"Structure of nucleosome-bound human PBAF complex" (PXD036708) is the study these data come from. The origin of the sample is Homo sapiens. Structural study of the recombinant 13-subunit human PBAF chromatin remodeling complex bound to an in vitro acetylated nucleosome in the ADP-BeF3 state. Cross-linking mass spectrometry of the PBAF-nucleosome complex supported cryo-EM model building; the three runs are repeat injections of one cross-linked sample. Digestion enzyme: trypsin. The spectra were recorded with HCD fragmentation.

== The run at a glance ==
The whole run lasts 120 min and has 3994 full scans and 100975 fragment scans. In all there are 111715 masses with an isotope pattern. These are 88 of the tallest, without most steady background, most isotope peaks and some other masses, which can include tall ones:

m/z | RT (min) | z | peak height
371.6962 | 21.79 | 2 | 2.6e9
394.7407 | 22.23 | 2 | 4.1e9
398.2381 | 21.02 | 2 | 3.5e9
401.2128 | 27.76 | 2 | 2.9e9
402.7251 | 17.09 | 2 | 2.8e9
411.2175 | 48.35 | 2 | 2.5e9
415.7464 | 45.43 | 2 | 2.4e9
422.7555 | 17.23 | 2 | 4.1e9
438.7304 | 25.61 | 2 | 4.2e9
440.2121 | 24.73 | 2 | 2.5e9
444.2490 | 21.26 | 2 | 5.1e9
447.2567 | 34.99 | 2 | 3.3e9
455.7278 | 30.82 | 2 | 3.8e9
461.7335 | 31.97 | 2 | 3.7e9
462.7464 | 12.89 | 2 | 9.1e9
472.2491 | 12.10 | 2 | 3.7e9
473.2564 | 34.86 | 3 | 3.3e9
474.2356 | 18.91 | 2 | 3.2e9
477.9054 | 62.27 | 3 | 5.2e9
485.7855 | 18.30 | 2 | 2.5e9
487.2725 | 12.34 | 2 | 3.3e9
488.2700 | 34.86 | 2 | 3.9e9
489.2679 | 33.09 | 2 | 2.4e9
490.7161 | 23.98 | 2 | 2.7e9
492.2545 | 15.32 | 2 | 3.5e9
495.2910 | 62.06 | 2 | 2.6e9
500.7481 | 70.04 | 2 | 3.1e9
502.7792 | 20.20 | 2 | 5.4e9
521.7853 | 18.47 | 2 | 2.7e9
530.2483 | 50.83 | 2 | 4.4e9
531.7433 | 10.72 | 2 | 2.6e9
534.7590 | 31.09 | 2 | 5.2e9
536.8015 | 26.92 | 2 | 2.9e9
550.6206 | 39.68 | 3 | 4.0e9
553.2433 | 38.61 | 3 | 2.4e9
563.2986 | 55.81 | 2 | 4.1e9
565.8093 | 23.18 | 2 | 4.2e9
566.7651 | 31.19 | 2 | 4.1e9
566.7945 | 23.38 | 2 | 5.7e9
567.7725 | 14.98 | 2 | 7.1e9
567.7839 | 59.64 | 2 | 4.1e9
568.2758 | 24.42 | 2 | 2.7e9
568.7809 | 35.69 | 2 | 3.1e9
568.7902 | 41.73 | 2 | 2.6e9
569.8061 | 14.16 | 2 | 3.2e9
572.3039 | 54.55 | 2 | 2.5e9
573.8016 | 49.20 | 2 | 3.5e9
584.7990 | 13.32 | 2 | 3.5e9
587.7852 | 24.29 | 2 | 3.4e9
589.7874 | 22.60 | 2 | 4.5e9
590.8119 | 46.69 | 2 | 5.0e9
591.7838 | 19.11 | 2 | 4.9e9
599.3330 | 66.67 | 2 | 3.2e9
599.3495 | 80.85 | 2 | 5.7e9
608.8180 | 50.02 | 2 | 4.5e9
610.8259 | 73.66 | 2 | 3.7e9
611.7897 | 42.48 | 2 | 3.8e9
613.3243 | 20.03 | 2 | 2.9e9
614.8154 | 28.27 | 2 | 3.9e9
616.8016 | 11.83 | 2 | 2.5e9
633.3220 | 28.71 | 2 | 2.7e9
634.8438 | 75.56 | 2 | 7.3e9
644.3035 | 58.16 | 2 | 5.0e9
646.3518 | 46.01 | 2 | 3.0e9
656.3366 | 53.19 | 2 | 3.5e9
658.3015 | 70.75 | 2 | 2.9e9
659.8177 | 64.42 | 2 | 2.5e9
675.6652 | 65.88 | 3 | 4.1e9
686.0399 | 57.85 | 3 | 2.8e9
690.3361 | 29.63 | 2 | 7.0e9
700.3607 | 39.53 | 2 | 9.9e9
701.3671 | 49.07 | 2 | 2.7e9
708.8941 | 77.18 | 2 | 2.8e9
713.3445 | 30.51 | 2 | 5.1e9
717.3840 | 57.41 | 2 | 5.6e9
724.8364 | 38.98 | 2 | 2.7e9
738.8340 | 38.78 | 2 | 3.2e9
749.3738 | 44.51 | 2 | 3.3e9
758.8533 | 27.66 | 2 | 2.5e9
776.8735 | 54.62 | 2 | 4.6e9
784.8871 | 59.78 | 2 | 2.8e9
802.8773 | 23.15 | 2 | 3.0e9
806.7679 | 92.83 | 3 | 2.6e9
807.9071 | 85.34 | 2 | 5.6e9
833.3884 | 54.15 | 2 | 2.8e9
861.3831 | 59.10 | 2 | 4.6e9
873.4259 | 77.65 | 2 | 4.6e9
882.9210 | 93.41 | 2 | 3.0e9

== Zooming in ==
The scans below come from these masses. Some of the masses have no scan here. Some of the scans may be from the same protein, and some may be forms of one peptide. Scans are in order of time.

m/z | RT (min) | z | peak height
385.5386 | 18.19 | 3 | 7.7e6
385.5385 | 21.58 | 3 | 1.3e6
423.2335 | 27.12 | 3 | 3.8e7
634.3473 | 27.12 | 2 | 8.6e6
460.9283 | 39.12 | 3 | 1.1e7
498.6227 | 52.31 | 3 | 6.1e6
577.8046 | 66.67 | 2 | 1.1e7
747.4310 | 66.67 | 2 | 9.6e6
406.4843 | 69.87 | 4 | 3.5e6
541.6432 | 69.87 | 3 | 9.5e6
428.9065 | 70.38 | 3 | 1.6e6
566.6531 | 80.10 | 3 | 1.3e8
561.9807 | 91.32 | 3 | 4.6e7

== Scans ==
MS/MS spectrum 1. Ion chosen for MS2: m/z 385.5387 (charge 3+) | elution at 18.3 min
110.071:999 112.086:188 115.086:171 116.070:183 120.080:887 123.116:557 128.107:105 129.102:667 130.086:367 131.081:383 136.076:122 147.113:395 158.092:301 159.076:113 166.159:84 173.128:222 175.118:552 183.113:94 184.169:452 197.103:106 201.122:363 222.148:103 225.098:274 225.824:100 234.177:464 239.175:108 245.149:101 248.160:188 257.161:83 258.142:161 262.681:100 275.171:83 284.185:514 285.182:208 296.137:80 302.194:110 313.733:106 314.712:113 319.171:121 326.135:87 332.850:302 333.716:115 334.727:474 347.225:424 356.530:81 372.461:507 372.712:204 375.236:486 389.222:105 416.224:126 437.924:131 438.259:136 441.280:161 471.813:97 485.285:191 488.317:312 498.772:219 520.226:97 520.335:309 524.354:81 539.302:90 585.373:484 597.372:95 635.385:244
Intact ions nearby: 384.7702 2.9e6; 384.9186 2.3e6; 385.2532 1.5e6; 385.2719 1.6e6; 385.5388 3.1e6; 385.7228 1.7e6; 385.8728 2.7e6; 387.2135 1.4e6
Peaks accounted for:
110.071,immonium H
120.080,immonium F
175.118,y1
375.236,y3
131.081,a2
488.317,y4
332.850,y8+++
158.092,y1-NH3
635.385,y5
498.772,y8++
112.086,immonium R-NH3
159.076,b2
520.226,b5
356.530,y9+++
296.137,b3
Sequences that fit:
1. SAHSHFISLR: 0.99
Source protein: AT-rich interactive domain-containing protein 2 (ARID2, Q68CP9)

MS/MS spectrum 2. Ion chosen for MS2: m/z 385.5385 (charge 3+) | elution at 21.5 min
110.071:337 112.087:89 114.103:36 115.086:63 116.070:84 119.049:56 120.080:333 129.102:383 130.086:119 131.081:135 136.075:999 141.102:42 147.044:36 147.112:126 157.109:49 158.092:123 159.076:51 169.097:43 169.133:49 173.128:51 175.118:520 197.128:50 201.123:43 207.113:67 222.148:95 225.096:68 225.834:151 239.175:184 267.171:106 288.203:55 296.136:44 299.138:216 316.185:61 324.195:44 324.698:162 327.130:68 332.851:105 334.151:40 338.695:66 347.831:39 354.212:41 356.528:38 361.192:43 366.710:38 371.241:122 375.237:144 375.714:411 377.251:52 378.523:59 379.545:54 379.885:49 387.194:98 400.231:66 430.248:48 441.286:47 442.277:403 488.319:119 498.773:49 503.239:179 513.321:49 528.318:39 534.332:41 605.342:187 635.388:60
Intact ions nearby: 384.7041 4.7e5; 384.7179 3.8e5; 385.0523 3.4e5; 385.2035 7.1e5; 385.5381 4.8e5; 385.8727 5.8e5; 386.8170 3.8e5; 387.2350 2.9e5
Same precursor as scan 1, but 3 min later. Recurring here: that scan's b3, y1, y3, y4, y5, y8++, y8+++ and y9+++.
Peaks accounted for:
175.118,y1
110.071,immonium H
120.080,immonium F
375.237,y3
131.081,a2
158.092,y1-NH3
488.319,y4
332.851,y8+++
112.087,immonium R-NH3
635.388,y5
288.203,y2
159.076,b2
157.109,y1-H2O
498.773,y8++
430.248,y7++
296.136,b3
334.151,b6++
356.528,y9+++
Sequences that fit:
1. SAHSHFISLR: 0.99
Source protein: AT-rich interactive domain-containing protein 2 (ARID2, Q68CP9)

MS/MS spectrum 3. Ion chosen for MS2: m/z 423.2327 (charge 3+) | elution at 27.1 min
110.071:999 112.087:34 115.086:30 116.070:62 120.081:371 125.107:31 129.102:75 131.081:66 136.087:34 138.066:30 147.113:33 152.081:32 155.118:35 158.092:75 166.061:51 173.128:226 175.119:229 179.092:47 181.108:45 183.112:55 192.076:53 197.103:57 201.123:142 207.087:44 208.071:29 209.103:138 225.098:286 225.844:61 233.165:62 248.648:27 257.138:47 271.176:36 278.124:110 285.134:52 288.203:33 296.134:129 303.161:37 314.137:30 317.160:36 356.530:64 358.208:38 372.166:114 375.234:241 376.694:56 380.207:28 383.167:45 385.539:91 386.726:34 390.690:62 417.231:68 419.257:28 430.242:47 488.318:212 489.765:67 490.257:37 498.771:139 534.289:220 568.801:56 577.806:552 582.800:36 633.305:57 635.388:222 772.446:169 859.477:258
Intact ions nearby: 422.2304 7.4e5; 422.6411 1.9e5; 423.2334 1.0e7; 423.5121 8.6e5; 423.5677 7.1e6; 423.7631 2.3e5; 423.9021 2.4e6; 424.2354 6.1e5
Relative to scan 1, the neutral mass is about 113.08 Da heavier. Shared peaks include scan 1's y1, y3, y4, y5, y8++ and y9+++. Moved by the same mass: scan 1's b5 to 633.305 (b6 here).
Peaks accounted for:
110.071,immonium H
577.806,y10++
120.081,immonium F
225.098,internal HS
859.477,y7
375.234,y3
175.119,y1
173.128,a2
635.388,y5
534.289,y9++
488.318,y4
772.446,y6
201.123,b2
498.771,y8++
209.103,internal AH
296.134,internal SAH
372.166,internal SHF
278.124,internal SAH-H2O
385.539,y10+++
158.092,y1-NH3
417.231,prec-H2O+++
489.765,y8-H2O++
356.530,y9+++
390.690,b7++
197.103,internal HS-CO
633.305,b6
568.801,y10-H2O++
183.112,b2-H2O
285.134,internal HF
430.242,y7++
257.138,internal HF-CO
383.167,internal SAHS
181.108,internal AH-CO
207.087,internal HS-H2O
358.208,y3-NH3
490.257,y8-NH3++
317.160,b6++
271.176,y2-NH3
112.087,immonium R-NH3
386.726,y6++
288.203,y2
Sequences that fit:
1. LSAHSHFISLR: 0.99
Source protein: AT-rich interactive domain-containing protein 2 (ARID2, Q68CP9)

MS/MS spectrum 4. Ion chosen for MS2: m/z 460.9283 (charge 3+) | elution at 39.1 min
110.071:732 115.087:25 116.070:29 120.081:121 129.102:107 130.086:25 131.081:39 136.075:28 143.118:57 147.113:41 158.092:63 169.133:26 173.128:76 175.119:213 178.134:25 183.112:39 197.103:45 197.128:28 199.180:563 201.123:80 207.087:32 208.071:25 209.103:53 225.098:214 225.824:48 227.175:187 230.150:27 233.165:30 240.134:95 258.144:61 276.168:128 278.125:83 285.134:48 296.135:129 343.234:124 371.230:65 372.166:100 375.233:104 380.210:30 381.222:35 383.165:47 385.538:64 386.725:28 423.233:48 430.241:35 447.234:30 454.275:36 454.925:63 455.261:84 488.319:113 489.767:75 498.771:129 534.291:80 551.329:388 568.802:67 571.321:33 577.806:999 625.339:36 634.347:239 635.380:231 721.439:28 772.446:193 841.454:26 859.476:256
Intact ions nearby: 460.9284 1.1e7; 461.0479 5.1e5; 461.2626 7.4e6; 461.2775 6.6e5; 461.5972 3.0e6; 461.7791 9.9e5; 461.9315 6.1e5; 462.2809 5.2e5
Against scan 3, the neutral mass is about 113.09 Da heavier. Shared peaks include scan 3's y6, y6++, y7, y7++, y8++, y9++, y10++ and y10+++. Moved by the same mass, divided by the ion's charge: scan 3's b7++ to 447.234 (b8++ here).
Peaks accounted for:
577.806,y10++
110.071,immonium H
199.180,a2
859.476,y7
634.347,y11++
635.380,y5
225.098,internal HS
175.119,y1
772.446,y6
227.175,b2
296.135,internal SAH
498.771,y8++
120.081,immonium F
488.319,y4
375.233,y3
372.166,internal SHF
455.261,prec-H2O+++ M+1
278.125,internal SAH-H2O
201.123,internal LS
534.291,y9++
173.128,internal LS-CO
489.767,y8-H2O++
568.802,y10-H2O++
385.538,y10+++
158.092,y1-NH3
454.925,prec-H2O+++
209.103,internal AH
423.233,y11+++
285.134,internal HF
383.165,internal SAHS
197.103,internal HS-CO
183.112,internal LS-H2O
625.339,y11-H2O++
430.241,y7++
207.087,internal HS-H2O
447.234,b8++
386.725,y6++
Sequences that fit:
1. LLSAHSHFISLR: 0.99
Source protein: AT-rich interactive domain-containing protein 2 (ARID2, Q68CP9)

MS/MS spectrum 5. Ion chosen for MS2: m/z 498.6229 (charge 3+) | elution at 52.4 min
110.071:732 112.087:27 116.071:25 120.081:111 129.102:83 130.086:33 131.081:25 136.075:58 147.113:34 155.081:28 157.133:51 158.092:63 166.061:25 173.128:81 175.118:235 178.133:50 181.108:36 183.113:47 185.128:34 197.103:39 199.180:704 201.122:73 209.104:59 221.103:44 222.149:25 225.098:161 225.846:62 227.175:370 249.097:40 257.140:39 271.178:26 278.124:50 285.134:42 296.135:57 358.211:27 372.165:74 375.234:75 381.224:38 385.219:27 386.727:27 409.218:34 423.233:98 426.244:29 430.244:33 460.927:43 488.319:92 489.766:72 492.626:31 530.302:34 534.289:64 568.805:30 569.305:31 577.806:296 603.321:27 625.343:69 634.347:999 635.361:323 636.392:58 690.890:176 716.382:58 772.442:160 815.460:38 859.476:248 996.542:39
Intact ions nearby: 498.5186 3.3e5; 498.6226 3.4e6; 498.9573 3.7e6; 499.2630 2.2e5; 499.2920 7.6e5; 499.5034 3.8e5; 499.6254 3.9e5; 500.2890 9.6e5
Compared with scan 4, this peptide measures about 113.08 Da heavier. The peaks in common include that scan's y3, y4, y6, y6++, y9++, y10++, y11++ and y11+++.
Peaks accounted for:
634.347,y11++
110.071,immonium H
199.180,a2
227.175,b2
577.806,y10++
859.476,b8
175.118,y1
690.890,y12++
225.098,internal HS
772.442,y6
120.081,immonium F
423.233,y11+++
488.319,y4
173.128,internal LS-CO
375.234,y3
372.165,internal SHF
201.122,internal LS
489.766,y8-H2O++
625.343,y11-H2O++
534.289,y9++
158.092,y1-NH3
209.104,internal AH
296.135,internal SAH
278.124,internal SAH-H2O
183.113,internal LS-H2O
460.927,y12+++
285.134,internal HF
257.140,internal HF-CO
996.542,y8
197.103,internal HS-CO
181.108,internal AH-CO
409.218,internal LSAH
430.244,b8++
569.305,y10-H2O++ M+1
568.805,y10-H2O++
112.087,immonium R-NH3
386.727,y6++
358.211,y3-NH3
271.178,y2-NH3
Sequences that fit:
1. LLLSAHSHFISLR: 0.99
Source protein: AT-rich interactive domain-containing protein 2 (ARID2, Q68CP9)

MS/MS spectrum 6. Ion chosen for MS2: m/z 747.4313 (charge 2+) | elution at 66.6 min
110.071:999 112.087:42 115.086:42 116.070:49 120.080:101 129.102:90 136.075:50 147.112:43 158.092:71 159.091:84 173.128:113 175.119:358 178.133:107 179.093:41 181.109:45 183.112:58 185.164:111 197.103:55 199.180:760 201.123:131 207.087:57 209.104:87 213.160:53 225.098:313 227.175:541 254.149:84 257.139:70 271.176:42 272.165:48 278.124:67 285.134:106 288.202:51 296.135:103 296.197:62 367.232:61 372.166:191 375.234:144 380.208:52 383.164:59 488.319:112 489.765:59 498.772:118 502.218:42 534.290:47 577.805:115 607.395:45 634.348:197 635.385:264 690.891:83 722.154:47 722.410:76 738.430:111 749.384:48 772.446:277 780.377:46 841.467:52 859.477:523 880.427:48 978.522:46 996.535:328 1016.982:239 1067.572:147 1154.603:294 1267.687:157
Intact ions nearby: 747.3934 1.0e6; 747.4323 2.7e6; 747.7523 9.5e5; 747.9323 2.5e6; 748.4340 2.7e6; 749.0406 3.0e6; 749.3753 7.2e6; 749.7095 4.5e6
The same neutral mass as scan 5, in a different charge state, but 14 min later. Shared peaks include that scan's y3, y4, y6, y8, y9++, y10++, y11++ and y12++.
Peaks accounted for:
110.071,immonium H
199.180,a2
227.175,b2
859.477,b8
175.119,y1
996.535,y8
225.098,internal HS
1154.603,y10
772.446,y6
635.385,b6
634.348,y11++
372.166,internal SHF
1267.687,y11
1067.572,y9
375.234,y3
201.123,internal LS
498.772,y8++
577.805,y10++
173.128,internal LS-CO
488.319,y4
738.430,prec-H2O++
285.134,internal HF
296.135,internal SAH
120.080,immonium F
209.104,internal AH
690.891,y12++
158.092,y1-NH3
257.139,internal HF-CO
278.124,internal SAH-H2O
489.765,y8-H2O++
383.164,internal SAHS
183.112,internal LS-H2O
207.087,internal HS-H2O
197.103,internal HS-CO
841.467,b8-H2O
288.202,y2
534.290,y9++
978.522,y8-H2O
181.109,internal AH-CO
607.395,a6
271.176,y2-NH3
112.087,immonium R-NH3
Sequences that fit:
1. LLLSAHSHFISLR: 0.99
Source protein: AT-rich interactive domain-containing protein 2 (ARID2, Q68CP9)

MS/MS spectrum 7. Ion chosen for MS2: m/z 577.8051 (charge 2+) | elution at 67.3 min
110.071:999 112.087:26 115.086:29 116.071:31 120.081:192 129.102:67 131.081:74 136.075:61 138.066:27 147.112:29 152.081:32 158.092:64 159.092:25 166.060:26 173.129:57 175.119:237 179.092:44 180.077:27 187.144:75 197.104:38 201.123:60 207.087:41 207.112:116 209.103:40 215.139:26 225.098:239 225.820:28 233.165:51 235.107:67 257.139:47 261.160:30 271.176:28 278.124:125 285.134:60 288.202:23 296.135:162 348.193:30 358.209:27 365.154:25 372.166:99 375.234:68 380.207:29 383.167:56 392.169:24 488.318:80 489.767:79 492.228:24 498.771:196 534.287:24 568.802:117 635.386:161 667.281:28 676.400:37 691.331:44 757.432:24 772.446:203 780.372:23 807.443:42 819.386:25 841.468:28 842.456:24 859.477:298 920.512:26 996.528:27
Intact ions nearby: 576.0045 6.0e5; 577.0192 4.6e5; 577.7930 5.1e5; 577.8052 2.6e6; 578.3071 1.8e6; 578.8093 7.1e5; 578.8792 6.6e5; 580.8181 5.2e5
The same neutral mass as scan 1, at another charge, but 49 min later. Shared peaks include scan 1's b3, y1, y3, y4, y5 and y8++.
Peaks accounted for:
110.071,immonium H
859.477,y7
225.098,internal HS
175.119,y1
772.446,y6
498.771,y8++
120.081,immonium F
296.135,b3
635.386,y5
278.124,b3-H2O
568.802,prec-H2O++
372.166,internal SHF
488.318,y4
489.767,y8-H2O++
131.081,a2
375.234,y3
158.092,y1-NH3
201.123,internal IS
285.134,internal HF
173.129,internal IS-CO
383.167,b4
233.165,internal FI-CO
257.139,internal HF-CO
207.087,internal HS-H2O
209.103,internal AH
197.104,internal HS-CO
348.193,internal FIS
261.160,internal FI
271.176,y2-NH3
841.468,y7-H2O
358.209,y3-NH3
996.528,y8
112.087,immonium R-NH3
365.154,b4-H2O
534.287,y9++
842.456,y7-NH3
288.202,y2
780.372,b7
Sequences that fit:
1. SAHSHFISLR: 0.99
Source protein: AT-rich interactive domain-containing protein 2 (ARID2, Q68CP9)

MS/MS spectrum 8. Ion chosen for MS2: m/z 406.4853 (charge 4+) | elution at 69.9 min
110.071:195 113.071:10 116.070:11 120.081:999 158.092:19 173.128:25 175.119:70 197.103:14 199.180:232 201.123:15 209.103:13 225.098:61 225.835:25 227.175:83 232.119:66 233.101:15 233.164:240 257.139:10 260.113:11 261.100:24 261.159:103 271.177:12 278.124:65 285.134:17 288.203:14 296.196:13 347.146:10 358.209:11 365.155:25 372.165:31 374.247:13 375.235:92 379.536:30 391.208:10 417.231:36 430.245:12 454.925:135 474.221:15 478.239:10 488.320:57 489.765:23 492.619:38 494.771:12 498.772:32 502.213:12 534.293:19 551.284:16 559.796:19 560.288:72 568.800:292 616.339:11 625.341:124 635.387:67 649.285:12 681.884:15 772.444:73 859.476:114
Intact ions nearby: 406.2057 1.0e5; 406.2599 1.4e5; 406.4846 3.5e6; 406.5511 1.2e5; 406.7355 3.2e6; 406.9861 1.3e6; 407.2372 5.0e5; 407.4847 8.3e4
Relative to scan 6, the neutral mass is about 129.06 Da heavier. Shared peaks include that scan's y1, y2, y3, y4, y6, y8++ and y9++.
Peaks accounted for:
120.081,immonium F
568.800,y10++
233.164,a2
199.180,internal LL-CO
110.071,immonium H
454.925,y12+++
625.341,y11++
859.476,y7
261.159,b2
375.235,y3
227.175,internal LL
772.444,y6
560.288,y10-NH3++
175.119,y1
635.387,y5
278.124,internal S(-18.01)AH
225.098,internal HS
488.320,y4
492.619,y13+++
417.231,y11+++
498.772,y8++
372.165,internal SHF
379.536,y10+++
365.155,internal S(-18.01)AHS
173.128,internal IS-CO
489.765,y8-H2O++
534.293,y9++
559.796,y10-H2O++
158.092,y1-NH3
285.134,internal HF
201.123,internal IS
681.884,y12++
197.103,internal HS-CO
288.203,y2
296.196,internal LLS(-18.01)
209.103,internal AH
374.247,b3
494.771,b9++
430.245,y7++
271.177,y2-NH3
616.339,y11-H2O++
358.209,y3-NH3
260.113,internal S(-18.01)AH-H2O
391.208,internal LS(-18.01)AH
257.139,internal HF-CO
Sequences that fit:
1. FLLLS(-18.01)AHSHFISLR: 0.90
Source protein: AT-rich interactive domain-containing protein 2 (ARID2, Q68CP9)

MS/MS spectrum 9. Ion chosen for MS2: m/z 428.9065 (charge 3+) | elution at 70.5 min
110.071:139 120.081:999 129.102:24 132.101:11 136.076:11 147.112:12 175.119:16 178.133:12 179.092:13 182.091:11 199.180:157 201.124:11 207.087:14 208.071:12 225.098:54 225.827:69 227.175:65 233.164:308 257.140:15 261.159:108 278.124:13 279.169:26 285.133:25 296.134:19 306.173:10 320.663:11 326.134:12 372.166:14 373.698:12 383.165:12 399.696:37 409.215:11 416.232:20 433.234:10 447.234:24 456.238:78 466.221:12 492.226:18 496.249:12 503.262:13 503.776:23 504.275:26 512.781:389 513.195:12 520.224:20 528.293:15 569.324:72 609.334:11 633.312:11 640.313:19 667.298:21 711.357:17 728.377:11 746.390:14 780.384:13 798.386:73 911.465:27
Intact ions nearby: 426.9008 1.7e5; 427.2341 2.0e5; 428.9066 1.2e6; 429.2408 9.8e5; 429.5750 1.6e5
Compared with scan 8, this peptide measures about 338.21 Da lighter. Shared peaks include scan 8's b2. Moved by the same mass, divided by the ion's charge: that scan's y10++ to 399.696 (y7++ here), y11++ to 456.238 (y8++ here), y12++ to 512.781 (y9++ here).
Peaks accounted for:
120.081,immonium F
512.781,y9++
233.164,a2
199.180,internal LL-CO
110.071,immonium H
261.159,b2
456.238,y8++
798.386,y7
569.324,y10++
227.175,internal LL
225.098,internal HS
399.696,y7++
911.465,y8
504.275,b9++ M+1
279.169,y2
285.133,internal HF
447.234,y8-H2O++
503.776,b9++
416.232,y3
296.134,internal SAH
640.313,y5
711.357,y6
257.140,internal HF-CO
372.166,internal SHF
207.087,internal HS-H2O
780.384,y7-H2O
503.262,y4
278.124,internal SAH-H2O
383.165,internal SAHS
320.663,y5++
132.101,y1
409.215,internal LSAH
201.124,internal LS
Sequences that fit:
1. FLLLSAHSHFI: 0.99
Source protein: AT-rich interactive domain-containing protein 2 (ARID2, Q68CP9)

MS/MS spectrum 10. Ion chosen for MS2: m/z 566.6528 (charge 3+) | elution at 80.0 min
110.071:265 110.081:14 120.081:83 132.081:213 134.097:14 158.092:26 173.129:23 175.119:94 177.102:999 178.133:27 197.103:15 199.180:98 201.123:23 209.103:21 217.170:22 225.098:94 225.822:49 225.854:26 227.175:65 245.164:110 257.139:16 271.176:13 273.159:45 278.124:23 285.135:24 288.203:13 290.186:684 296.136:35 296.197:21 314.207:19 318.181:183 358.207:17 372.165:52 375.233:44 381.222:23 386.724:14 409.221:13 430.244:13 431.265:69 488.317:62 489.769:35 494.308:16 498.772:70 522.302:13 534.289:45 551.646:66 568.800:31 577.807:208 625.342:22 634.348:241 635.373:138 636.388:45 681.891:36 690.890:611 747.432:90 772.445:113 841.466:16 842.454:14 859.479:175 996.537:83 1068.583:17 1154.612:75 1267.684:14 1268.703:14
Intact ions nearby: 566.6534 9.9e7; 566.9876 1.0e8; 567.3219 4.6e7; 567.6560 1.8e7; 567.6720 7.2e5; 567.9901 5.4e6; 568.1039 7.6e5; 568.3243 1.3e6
Relative to scan 8, this peptide measures about 75.02 Da heavier. Shared peaks include scan 8's y2, y3, y4, y6, y7, y7++, y8++ and y9++.
Peaks accounted for:
177.102,a1
290.186,a2
690.890,y12++
110.071,immonium H
634.348,y11++
577.807,y10++
318.181,b2
859.479,y7
772.445,y6
199.180,internal LL-CO
175.119,y1
225.098,internal HS
747.432,y13++
120.081,immonium F
996.537,y8
1154.612,y10
498.772,y8++
431.265,b3
227.175,internal LL
488.317,y4
372.165,internal SHF
534.289,y9++
375.233,y3
681.891,y12-H2O++
489.769,y8-H2O++
296.136,internal SAH
568.800,y10-H2O++
158.092,y1-NH3
285.135,internal HF
201.123,internal LS
278.124,internal SAH-H2O
173.129,internal LS-CO
625.342,y11-H2O++
296.197,internal LLS-H2O
209.103,internal AH
314.207,internal LLS
358.207,y3-NH3
257.139,internal HF-CO
841.466,y7-H2O
197.103,internal HS-CO
386.724,y6++
1267.684,y11
842.454,y7-NH3
409.221,internal LSAH
271.176,y2-NH3
288.203,y2
430.244,y7++
Sequences that fit:
1. (+57.02)-FLLLSAHSHFISLR: 0.85
2. something unlisted: 0.15
Source protein: AT-rich interactive domain-containing protein 2 (ARID2, Q68CP9)

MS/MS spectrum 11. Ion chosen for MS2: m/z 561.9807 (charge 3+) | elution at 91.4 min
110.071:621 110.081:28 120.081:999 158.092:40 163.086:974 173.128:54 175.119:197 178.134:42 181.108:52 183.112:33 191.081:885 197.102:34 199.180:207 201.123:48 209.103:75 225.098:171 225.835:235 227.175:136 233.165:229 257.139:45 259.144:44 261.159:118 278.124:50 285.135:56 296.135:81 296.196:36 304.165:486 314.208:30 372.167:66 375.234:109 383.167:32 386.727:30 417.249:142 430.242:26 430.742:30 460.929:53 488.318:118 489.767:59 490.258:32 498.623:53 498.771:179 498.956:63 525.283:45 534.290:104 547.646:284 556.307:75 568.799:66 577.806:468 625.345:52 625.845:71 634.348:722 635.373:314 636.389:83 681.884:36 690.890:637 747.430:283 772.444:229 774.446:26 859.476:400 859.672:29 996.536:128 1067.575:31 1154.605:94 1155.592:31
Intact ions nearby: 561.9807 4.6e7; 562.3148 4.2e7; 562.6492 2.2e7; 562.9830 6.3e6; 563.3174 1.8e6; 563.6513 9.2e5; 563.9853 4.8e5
Against scan 10, the neutral mass is about 14.02 Da lighter. Shared peaks include scan 10's y8, y8++, y9++, y10, y10++, y11++, y12++ and y13++. Moved by the same mass: that scan's b2 to 304.165, b3 to 417.249.
Peaks accounted for:
120.081,immonium F
163.086,a1
191.081,b1
634.348,y11++
690.890,y12++
110.071,immonium H
304.165,b2
577.806,y10++
859.476,y7
747.430,y13++
772.444,y6
233.165,internal FI-CO
199.180,internal LL-CO
175.119,y1
498.771,y8++
225.098,internal HS
417.249,b3
227.175,internal LL
996.536,y8
261.159,internal FI
488.318,y4
375.234,y3
534.290,y9++
1154.605,y10
296.135,internal SAH
209.103,internal AH
556.307,prec-NH3+++
625.845,y11-H2O++ M+1
372.167,internal SHF
568.799,y10-H2O++
498.956,y13+++ M+1
489.767,y8-H2O++
285.135,internal HF
173.128,internal LS-CO
460.929,y12+++
498.623,y13+++
181.108,internal AH-CO
625.345,y11-H2O++
278.124,internal SAH-H2O
201.123,internal LS
257.139,internal HF-CO
525.283,b9++
158.092,y1-NH3
681.884,y12-H2O++
296.196,internal LLS-H2O
197.102,internal HS-CO
183.112,internal LS-H2O
383.167,internal SAHS
490.258,y8-NH3++
1067.575,y9
386.727,y6++
314.208,internal LLS
430.242,y7++
Sequences that fit:
1. (+43.01)-FLLLSAHSHFISLR: 0.85
2. something unlisted: 0.15
Source protein: AT-rich interactive domain-containing protein 2 (ARID2, Q68CP9)

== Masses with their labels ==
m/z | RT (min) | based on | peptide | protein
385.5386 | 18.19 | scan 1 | SAHSHFISLR | ARID2
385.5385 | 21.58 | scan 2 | SAHSHFISLR | ARID2
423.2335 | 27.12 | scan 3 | LSAHSHFISLR | ARID2
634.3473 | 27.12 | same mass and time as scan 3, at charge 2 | LSAHSHFISLR | ARID2
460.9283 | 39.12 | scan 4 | LLSAHSHFISLR | ARID2
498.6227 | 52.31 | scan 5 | LLLSAHSHFISLR | ARID2
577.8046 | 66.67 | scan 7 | SAHSHFISLR | ARID2
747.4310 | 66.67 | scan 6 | LLLSAHSHFISLR | ARID2
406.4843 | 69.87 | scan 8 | FLLLS(-18.01)AHSHFISLR | ARID2
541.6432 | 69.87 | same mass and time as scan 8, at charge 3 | FLLLS(-18.01)AHSHFISLR | ARID2
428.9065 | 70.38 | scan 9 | FLLLSAHSHFI | ARID2
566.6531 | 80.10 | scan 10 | (+57.02)-FLLLSAHSHFISLR | ARID2
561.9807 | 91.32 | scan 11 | (+43.01)-FLLLSAHSHFISLR | ARID2

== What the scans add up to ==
- Scans 1, 2, 3, 4, 5, 6, 7, 8, 9, 10 and 11: 6 peptides of AT-rich interactive domain-containing protein 2 (ARID2, Q68CP9). These scans cover residues 315-328 of its 1835 residues.